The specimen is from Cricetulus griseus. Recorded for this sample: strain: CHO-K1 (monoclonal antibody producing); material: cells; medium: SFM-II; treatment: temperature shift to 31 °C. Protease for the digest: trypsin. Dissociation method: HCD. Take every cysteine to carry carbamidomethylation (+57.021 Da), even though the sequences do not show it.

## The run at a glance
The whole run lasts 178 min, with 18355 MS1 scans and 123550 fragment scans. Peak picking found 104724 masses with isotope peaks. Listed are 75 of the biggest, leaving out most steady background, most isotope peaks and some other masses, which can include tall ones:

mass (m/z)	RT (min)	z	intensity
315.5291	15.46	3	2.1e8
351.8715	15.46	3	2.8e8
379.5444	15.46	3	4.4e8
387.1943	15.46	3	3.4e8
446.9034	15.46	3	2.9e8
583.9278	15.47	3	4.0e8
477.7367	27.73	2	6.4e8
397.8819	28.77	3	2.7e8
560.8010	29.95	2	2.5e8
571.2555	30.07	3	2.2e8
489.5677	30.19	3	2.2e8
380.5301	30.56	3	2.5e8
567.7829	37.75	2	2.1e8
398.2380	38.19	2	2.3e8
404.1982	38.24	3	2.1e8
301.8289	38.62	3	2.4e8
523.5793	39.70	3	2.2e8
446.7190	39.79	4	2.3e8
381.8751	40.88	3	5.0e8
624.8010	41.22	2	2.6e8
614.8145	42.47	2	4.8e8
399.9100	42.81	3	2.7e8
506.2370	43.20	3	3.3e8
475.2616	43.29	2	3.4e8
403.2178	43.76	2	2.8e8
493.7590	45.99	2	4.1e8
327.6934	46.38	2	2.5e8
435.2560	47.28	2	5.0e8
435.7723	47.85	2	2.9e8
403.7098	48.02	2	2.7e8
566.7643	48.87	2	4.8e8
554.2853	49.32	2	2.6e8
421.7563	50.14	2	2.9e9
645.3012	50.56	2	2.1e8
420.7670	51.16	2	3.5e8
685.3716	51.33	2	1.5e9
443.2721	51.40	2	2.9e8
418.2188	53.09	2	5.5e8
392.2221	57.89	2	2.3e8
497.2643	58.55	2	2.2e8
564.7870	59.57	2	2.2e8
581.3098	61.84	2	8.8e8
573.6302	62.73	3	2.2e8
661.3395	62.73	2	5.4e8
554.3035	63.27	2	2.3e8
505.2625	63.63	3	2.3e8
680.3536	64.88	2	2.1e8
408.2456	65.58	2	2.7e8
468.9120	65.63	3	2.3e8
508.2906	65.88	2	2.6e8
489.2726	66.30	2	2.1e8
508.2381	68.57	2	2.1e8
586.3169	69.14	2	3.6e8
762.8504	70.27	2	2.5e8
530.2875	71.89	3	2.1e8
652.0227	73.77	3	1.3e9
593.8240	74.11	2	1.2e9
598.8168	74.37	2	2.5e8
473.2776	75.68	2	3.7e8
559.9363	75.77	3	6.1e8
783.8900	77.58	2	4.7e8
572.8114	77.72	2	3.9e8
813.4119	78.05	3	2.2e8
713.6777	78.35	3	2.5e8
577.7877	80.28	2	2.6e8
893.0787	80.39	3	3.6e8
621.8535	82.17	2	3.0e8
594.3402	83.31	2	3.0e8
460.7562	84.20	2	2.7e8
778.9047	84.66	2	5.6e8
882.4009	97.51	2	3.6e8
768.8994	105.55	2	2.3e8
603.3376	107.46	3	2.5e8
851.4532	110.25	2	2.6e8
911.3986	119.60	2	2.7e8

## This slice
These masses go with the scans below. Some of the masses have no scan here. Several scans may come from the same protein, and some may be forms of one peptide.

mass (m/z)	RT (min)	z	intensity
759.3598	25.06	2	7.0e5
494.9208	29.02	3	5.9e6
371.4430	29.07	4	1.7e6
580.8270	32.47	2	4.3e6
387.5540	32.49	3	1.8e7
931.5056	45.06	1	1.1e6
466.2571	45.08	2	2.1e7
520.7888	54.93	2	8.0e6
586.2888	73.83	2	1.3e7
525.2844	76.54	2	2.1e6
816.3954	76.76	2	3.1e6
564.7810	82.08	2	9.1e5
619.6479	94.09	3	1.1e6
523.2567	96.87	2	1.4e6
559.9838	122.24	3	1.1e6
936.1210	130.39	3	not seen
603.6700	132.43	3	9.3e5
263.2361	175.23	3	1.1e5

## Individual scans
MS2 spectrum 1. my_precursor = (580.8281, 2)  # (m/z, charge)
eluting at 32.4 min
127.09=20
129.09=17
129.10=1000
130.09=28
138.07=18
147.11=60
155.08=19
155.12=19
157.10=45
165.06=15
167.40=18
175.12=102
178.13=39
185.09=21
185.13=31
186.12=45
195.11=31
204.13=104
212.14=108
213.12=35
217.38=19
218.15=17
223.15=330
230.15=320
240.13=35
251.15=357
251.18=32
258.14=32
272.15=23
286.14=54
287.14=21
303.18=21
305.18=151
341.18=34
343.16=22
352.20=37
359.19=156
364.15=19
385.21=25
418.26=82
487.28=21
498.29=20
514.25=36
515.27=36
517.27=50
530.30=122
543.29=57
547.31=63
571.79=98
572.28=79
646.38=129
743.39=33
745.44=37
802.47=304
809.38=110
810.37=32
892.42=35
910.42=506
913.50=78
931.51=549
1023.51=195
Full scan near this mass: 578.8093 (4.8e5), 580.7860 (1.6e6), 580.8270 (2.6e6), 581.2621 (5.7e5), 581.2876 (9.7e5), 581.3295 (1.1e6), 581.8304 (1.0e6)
Peaks accounted for: 147.11 y1, 204.13 y2, 305.18 y3, 418.26 y4, 547.31 y5, 646.38 y6, 745.44 y7, 802.47 y8, 931.51 y9, 530.30 y10(2+), 230.15 b2, 359.19 b3, 258.14 b5(2+), 743.39 b7, 129.10 y1-18, 130.09 y1-17, 186.12 y2-18, 913.50 y9-18, 212.14 b2-18, 213.12 b2-17, 341.18 b3-18, 286.14 internal-EGV, 385.21 internal-EGVV
Peptide matches:
- TKEGVVEITGK 0.99
Another precursor seems to contribute: HLTYENVER, charge 2, m/z 580.79; its peaks: 175.12 y1, 251.15 b2, 352.20 b3, 517.27 y4, 809.38 y6, 910.42 y7, 1023.51 y8

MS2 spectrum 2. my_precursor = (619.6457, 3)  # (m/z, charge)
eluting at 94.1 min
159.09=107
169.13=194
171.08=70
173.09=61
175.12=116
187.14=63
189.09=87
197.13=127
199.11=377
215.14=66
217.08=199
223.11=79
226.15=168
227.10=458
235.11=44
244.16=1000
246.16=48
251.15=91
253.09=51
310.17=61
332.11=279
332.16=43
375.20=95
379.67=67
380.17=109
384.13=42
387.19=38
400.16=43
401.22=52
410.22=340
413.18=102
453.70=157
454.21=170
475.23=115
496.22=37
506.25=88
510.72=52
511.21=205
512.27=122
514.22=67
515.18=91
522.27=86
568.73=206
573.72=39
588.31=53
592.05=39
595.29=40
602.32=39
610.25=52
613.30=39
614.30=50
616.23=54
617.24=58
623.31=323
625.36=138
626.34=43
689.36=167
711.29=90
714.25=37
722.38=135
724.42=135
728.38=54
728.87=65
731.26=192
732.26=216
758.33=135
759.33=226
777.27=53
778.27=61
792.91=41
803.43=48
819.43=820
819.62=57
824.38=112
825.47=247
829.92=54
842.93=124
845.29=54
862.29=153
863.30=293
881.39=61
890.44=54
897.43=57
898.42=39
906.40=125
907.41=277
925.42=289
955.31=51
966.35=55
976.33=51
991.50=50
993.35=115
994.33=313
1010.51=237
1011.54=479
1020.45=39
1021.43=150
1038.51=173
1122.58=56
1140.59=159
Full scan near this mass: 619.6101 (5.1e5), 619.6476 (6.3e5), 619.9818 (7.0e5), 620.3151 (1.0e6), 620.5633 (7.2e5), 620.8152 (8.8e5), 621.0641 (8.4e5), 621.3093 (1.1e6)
Peaks accounted for: 175.12 y1, 246.16 y2, 375.20 y3, 522.27 y4, 623.31 y5, 722.38 y6, 819.43 y7, 410.22 y7(2+), 728.38 y13(2+), 842.93 y15(2+), 173.09 b2, 711.29 b7, 824.38 b8, 925.42 b9, 1038.51 b10, 401.22 y7-18(2+), 907.41 b9-18, 897.43 a9, 1010.51 a10, 728.87 y13(2+)+i
Peptide matches:
- TATQSAEITIPVTFEAR with a sodium ion in place of a proton (+21.982 Da) (unlocalised) 0.90

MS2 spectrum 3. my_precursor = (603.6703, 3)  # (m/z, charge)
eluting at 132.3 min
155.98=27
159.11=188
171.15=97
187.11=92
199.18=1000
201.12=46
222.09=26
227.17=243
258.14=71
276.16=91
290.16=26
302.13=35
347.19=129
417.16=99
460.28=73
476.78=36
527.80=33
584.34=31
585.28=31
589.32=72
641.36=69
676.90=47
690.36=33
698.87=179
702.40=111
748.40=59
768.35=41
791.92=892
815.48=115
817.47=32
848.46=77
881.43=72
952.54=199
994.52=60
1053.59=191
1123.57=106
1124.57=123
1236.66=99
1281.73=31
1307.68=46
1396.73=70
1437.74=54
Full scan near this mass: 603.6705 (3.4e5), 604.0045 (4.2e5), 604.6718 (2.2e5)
Peaks accounted for: 276.16 y2, 347.19 y3, 460.28 y4, 589.32 y5, 702.40 y6, 815.48 y7, 952.54 y8, 476.78 y8(2+), 1053.59 y9, 641.36 y11(2+), 1396.73 y12, 698.87 y12(2+), 748.40 y13(2+), 791.92 y14(2+), 848.46 y15(2+), 227.17 b2, 994.52 b9, 258.14 y2-18, 690.36 y12-17(2+), 199.18 a2, 159.11 internal-SV-28, 187.11 internal-SV, 201.12 internal-IS, 302.13 internal-SVD, 417.16 internal-SVDD
Peptide matches:
- LISVDDLTHLLEIAEK 0.99

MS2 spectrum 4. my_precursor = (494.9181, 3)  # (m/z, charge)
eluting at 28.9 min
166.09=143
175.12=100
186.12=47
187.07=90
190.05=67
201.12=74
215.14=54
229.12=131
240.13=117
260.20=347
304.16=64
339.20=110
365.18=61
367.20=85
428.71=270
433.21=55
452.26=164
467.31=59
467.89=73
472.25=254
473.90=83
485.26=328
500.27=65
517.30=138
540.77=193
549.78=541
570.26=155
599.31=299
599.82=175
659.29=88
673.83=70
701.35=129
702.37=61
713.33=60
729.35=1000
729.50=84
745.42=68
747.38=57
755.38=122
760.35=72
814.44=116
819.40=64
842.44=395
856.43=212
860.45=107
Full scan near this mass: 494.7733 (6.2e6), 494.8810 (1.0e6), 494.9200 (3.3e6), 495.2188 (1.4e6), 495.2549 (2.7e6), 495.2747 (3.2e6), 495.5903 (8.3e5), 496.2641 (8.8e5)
Peaks accounted for: 175.12 y1, 304.16 y2, 433.21 y3, 570.26 y4, 755.38 y6, 856.43 y7, 428.71 y7(2+), 485.26 y8(2+), 549.78 y9(2+), 599.31 y10(2+), 187.07 b2, 540.77 y9-18(2+), 367.20 b4-18
Peptide matches:
- EGVVEITGKHEER 0.90

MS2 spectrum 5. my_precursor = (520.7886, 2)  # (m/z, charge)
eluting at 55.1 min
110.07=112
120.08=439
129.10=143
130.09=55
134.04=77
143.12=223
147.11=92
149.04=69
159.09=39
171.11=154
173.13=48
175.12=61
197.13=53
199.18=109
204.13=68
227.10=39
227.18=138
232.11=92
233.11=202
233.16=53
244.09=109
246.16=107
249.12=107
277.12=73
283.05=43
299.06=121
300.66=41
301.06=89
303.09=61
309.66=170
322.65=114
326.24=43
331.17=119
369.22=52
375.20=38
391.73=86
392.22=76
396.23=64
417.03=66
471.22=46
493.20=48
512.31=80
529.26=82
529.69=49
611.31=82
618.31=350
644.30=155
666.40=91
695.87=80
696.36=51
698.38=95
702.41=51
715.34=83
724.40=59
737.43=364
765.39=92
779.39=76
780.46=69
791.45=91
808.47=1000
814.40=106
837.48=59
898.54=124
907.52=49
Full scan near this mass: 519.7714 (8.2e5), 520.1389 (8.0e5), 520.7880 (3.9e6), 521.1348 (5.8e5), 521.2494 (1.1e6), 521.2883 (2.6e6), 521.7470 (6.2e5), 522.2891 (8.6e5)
Peaks accounted for: 175.12 y1, 246.16 y2, 644.30 y6, 322.65 y6(2+), 715.34 y7, 814.40 y8, 227.18 b2, 326.24 b3, 199.18 a2
Peptide matches:
- LLVAPDADAR 0.90

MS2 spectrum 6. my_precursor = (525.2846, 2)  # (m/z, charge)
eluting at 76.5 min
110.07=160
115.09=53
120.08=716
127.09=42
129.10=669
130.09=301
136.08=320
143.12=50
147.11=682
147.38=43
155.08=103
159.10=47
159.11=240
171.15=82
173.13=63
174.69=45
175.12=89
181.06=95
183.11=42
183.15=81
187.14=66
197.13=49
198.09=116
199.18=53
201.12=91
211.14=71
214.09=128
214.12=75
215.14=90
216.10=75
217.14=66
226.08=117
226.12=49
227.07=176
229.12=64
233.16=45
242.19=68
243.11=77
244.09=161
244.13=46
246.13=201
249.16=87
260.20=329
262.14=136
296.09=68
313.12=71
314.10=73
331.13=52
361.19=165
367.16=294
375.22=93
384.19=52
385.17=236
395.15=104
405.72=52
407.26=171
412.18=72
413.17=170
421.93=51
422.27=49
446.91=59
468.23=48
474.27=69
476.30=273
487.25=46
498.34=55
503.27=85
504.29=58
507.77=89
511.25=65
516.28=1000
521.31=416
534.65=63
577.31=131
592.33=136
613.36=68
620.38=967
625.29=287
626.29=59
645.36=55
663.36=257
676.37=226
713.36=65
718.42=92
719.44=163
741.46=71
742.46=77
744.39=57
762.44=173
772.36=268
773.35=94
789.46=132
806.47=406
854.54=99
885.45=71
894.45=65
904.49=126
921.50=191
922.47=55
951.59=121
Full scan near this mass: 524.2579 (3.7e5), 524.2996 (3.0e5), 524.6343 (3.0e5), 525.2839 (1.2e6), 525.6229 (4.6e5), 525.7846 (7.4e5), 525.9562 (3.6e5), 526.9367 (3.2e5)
Peaks accounted for: 147.11 y1, 260.20 y2, 407.26 y3, 521.31 y4, 620.38 y5, 719.44 y6, 806.47 y7, 921.50 y8, 244.09 b2, 129.10 y1-18, 130.09 y1-17, 242.19 y2-18, 504.29 y4-17, 226.08 b2-18, 227.07 b2-17, 313.12 b3-18, 314.10 b3-17, 412.18 b4-18, 413.17 b4-17, 511.25 b5-18, 625.29 b6-18, 772.36 b7-18, 773.35 b7-17, 885.45 b8-18, 216.10 a2, 516.28 precursor-18(2+), 214.12 internal-VN, 361.19 internal-VNF, 120.08 Imm-F
Peptide matches:
- QDSVVNFLK 0.99

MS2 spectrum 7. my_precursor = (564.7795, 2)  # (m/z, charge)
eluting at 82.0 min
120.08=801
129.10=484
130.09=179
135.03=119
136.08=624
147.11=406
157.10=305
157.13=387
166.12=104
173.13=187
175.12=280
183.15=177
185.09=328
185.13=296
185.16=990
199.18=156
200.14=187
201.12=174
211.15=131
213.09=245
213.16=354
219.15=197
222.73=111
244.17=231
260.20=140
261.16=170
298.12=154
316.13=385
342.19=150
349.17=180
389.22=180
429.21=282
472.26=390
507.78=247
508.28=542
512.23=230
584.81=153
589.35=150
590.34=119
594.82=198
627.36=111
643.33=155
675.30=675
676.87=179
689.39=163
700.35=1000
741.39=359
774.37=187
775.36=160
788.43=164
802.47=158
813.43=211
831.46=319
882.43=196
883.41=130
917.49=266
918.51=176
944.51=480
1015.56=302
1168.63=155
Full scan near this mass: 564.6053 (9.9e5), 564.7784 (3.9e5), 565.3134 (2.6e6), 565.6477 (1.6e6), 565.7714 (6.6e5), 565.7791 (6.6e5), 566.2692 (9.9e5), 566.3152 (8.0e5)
Peaks accounted for: 147.11 y1, 244.17 y2, 472.26 y4, 700.35 y6, 813.43 y7, 185.09 b2, 316.13 b3, 429.21 b4, 129.10 y1-18, 130.09 y1-17, 298.12 b3-18, 157.10 a2, 342.19 internal-PML
Peptide matches:
- SPMLPMPMPK 0.99

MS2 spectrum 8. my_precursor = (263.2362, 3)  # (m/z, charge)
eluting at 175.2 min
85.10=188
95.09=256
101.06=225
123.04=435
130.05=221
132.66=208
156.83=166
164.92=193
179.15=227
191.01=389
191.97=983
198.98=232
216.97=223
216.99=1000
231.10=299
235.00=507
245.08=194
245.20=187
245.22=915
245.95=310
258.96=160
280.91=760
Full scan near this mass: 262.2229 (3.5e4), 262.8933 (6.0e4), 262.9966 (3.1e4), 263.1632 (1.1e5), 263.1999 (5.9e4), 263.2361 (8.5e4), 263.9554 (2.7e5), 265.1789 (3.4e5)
Peaks accounted for: -
Peptide matches: unidentified

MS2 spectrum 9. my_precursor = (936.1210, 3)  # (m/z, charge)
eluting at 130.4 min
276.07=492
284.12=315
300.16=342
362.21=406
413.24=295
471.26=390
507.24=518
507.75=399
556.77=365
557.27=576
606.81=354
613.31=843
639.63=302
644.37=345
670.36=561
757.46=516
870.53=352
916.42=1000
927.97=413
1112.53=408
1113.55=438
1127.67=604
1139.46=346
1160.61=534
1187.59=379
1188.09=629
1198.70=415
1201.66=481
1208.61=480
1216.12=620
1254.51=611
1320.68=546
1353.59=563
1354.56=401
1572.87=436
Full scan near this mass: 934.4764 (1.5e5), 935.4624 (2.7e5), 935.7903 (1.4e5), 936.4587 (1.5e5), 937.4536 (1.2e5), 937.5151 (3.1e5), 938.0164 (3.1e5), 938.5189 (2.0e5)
Peaks accounted for: 362.21 y3, 1139.46 y9, 1254.51 y10, 1353.59 y11, 916.42 b8, 507.24 b9(2+), 1112.53 b10, 556.77 b10(2+), 613.31 b11(2+), 1208.61 b11-17, 1320.68 b12-18, 557.27 b10(2+)+i
Peptide matches:
- ATSHQDYIPVLLLVDDFEEQENTK selected as M+2 0.90

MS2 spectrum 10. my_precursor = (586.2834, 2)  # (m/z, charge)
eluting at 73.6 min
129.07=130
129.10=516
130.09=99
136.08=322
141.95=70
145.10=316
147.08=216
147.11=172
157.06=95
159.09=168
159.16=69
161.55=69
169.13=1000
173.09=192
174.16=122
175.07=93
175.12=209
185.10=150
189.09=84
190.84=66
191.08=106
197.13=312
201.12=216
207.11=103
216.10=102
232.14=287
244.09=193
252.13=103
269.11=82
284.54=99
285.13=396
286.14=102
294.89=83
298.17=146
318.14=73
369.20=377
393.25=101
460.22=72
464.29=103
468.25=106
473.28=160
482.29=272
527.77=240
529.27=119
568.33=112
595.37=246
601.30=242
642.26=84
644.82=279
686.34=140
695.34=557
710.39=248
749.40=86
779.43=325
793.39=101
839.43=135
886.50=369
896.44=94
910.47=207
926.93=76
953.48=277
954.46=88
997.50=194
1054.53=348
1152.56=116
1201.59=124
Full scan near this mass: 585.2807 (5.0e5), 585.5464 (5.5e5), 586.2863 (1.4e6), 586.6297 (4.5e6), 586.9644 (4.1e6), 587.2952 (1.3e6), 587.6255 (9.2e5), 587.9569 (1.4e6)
Peaks accounted for: 147.11 y1, 393.25 y3, 464.29 y4, 779.43 y7, 910.47 y8, 997.50 y9, 175.07 b2, 129.10 y1-18, 130.09 y1-17, 157.06 b2-18, 244.09 b3-18, 147.08 a2
Peptide matches:
- SSSMDSLAFVK 0.90
Another precursor seems to contribute: ATPVTSFTNEDLLHGR, charge 3, m/z 586.63; its peaks: 173.09 b2, 175.12 y1, 232.14 y2, 369.20 y3, 482.29 y4, 595.37 y5, 710.39 y6, 839.43 y7, 953.48 y8, 1054.53 y9, 1201.59 y10

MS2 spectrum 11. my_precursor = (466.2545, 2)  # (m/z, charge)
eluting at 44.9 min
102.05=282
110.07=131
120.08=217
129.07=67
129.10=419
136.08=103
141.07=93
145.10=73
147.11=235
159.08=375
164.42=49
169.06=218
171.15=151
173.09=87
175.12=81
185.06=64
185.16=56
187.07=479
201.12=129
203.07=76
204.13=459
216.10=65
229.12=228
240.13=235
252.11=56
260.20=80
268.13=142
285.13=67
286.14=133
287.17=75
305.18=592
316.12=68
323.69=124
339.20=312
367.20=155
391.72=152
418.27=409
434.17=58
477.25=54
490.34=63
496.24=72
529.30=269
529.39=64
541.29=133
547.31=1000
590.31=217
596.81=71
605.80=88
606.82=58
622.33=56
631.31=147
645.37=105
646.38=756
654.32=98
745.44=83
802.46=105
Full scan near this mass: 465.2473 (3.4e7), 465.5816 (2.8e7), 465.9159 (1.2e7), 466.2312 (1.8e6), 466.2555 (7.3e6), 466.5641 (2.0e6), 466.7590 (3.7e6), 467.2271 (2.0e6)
Compared with scan 1, the neutral mass is about 229.15 Da lighter. The peaks in common include scan 1's y1, y2, y3, y4, y5, y6 and y7.
Peaks accounted for: 147.11 y1, 204.13 y2, 305.18 y3, 418.27 y4, 547.31 y5, 646.38 y6, 323.69 y6(2+), 745.44 y7, 187.07 b2, 286.14 b3, 129.10 y1-18, 287.17 y3-18, 201.12 y4-17(2+), 529.30 y5-18, 169.06 b2-18, 268.13 b3-18, 367.20 b4-18, 496.24 b5-18, 102.05 a1, 159.08 a2, 229.12 internal-VE
Peptide matches:
- EGVVEITGK 0.99

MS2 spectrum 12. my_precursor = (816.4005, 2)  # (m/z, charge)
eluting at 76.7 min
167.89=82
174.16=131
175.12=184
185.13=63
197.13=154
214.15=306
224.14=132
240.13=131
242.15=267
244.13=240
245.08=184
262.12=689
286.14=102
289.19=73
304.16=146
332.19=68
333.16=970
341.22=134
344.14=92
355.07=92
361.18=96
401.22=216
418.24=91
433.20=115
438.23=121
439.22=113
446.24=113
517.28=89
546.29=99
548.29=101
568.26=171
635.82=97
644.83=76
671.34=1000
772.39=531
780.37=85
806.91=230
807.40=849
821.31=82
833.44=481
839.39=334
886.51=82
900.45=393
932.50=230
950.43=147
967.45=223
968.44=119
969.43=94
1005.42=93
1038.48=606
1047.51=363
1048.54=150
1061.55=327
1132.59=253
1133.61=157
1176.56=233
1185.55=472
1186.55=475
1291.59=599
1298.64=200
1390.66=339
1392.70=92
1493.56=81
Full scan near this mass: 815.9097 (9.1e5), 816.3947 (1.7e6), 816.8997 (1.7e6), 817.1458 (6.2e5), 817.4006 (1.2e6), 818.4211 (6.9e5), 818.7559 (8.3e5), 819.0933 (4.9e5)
Peaks accounted for: 175.12 y1, 304.16 y2, 361.18 y3, 517.28 y5, 671.34 y7, 772.39 y8, 900.45 y9, 1047.51 y10, 1176.56 y11, 1291.59 y12, 1390.66 y13, 242.15 b2, 341.22 b3, 224.14 b2-18, 438.23 b4-18, 439.22 b4-17, 568.26 b5-17, 214.15 a2, 807.40 precursor-18(2+), 245.08 internal-DE, 286.14 internal-VGE, 344.14 internal-VDE
Peptide matches:
- QLVDEFQTPGGVGER 0.99
Another precursor seems to contribute: FNALFAQGNYSEAAK, charge 2, m/z 815.89; its peaks: 262.12 b2, 289.19 y3, 333.16 b3, 446.24 b4, 839.39 y8, 967.45 y9, 1038.48 y10, 1185.55 y11, 1298.64 y12

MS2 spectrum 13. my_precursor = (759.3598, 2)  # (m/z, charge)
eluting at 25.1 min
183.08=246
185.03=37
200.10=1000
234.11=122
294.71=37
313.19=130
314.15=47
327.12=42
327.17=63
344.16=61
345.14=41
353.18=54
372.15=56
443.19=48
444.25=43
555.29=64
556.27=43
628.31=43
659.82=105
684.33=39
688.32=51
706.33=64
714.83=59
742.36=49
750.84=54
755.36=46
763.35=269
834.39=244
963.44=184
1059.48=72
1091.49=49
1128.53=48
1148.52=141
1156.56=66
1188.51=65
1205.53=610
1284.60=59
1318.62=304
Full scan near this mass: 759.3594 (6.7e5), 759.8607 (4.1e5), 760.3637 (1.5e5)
Peaks accounted for: 234.11 y3, 706.33 y7, 763.35 y8, 834.39 y9, 963.44 y10, 1091.49 y11, 1148.52 y12, 1205.53 y13, 1318.62 y14, 659.82 y14(2+), 200.10 b2, 313.19 b3, 555.29 b6, 684.33 b7, 755.36 b8, 1156.56 b12, 1284.60 b13, 714.83 b15(2+), 344.16 y4-18, 345.14 y4-17, 688.32 y7-18, 1188.51 y13-17, 183.08 b2-17, 353.18 b4-17, 750.84 precursor-17(2+), 372.15 internal-GGQE
Peptide matches:
- AQIGGQEAGKSEQSGA 0.99

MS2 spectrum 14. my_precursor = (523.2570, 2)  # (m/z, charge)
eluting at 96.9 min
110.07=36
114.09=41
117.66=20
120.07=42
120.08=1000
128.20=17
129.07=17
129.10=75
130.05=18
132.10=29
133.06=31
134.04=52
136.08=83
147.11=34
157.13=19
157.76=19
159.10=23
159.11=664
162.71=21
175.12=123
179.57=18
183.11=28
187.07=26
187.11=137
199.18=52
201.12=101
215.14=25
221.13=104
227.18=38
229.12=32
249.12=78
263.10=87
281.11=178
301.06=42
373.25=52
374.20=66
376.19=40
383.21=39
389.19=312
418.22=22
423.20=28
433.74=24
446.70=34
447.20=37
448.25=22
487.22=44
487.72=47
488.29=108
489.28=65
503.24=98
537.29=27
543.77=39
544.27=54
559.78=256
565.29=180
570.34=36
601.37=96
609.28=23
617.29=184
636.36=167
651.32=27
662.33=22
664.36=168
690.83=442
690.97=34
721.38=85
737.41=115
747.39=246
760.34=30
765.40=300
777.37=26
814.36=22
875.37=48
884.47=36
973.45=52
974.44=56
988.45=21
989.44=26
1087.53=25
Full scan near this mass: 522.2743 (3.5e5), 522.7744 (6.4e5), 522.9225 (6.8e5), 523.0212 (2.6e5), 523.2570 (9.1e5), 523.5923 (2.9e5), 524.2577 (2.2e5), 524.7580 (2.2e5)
Peaks accounted for: -
Peptide matches: not identified

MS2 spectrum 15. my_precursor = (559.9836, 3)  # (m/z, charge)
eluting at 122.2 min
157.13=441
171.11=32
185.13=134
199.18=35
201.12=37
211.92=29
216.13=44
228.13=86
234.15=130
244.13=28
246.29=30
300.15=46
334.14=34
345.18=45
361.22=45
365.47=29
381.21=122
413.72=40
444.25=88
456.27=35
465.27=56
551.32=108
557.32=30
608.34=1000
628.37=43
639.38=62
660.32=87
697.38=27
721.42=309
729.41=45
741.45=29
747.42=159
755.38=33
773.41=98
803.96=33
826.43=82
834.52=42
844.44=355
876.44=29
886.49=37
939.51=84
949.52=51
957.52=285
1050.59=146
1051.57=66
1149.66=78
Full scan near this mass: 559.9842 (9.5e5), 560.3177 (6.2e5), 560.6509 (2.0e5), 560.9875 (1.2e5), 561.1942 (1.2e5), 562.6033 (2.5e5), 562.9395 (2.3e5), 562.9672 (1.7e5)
Peaks accounted for: 234.15 y2, 381.21 y3, 551.32 y5, 608.34 y6, 721.42 y7, 361.22 y7(2+), 834.52 y8, 949.52 y9, 1050.59 y10, 1149.66 y11, 639.38 y12(2+), 747.42 y14(2+), 803.96 y15(2+), 185.13 b2, 628.37 b6, 729.41 b7, 844.44 b8, 957.52 b9, 216.13 y2-18, 826.43 b8-18, 413.72 b8-18(2+), 939.51 b9-18, 157.13 a2, 171.11 internal-LG, 201.12 internal-VT, 228.13 internal-LGG, 244.13 internal-DK, 444.25 internal-TDKV
Peptide matches:
- ALTDKVTDLLGGLFSK 0.99

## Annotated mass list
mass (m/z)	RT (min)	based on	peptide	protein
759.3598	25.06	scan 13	AQIGGQEAGKSEQSGA	Hspb1
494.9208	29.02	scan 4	EGVVEITGKHEER	Hspb1
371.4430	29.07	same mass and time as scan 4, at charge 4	EGVVEITGKHEER	Hspb1
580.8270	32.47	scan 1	TKEGVVEITGK	Hspb1
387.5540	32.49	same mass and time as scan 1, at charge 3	TKEGVVEITGK	Hspb1
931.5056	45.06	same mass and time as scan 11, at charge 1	EGVVEITGK	Hspb1
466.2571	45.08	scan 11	EGVVEITGK	Hspb1
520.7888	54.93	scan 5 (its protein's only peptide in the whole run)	LLVAPDADAR	Slc30a7 (rests on one peptide)
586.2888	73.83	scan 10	SSSMDSLAFVK	Crat
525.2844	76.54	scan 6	QDSVVNFLK	Crat
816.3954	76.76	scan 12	QLVDEFQTPGGVGER	Crat
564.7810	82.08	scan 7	SPMLPMPMPK	Crat
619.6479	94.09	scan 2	TATQSAEITIPVTFEAR + a sodium ion in place of a proton (+21.982 Da) (site open)	Hspb1
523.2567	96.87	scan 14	unknown	-
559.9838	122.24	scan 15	ALTDKVTDLLGGLFSK	Timm44
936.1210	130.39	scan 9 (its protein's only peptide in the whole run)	ATSHQDYIPVLLLVDDFEEQENTK selected as M+2	Sterile alpha motif domain-containing protein 9-like (A0A061IJI5) (rests on one peptide)
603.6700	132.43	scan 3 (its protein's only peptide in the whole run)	LISVDDLTHLLEIAEK	Sterile alpha motif domain-containing protein 9-like (A0A061IJI5) (rests on one peptide)
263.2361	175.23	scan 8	unknown	-

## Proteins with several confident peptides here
- Scans 1, 2, 4, 11 and 13: 5 peptides of Heat shock protein beta-1 (Hspb1, A0A8C2QII0). These scans cover residues 121-135 and 180-212 of its 213 residues.
- Scans 3 and 9: 2 peptides of Sterile alpha motif domain-containing protein 9-like (H671_1g3873, A0A061IJI5). These scans cover residues 1137-1152 and 1650-1673 of its 2108 residues.
- Scans 6, 7, 10 and 12: 4 peptides of Carnitine O-acetyltransferase (Crat, G3IL47). These scans cover residues 68-82, 187-195, 370-379 and 470-480 of its 626 residues.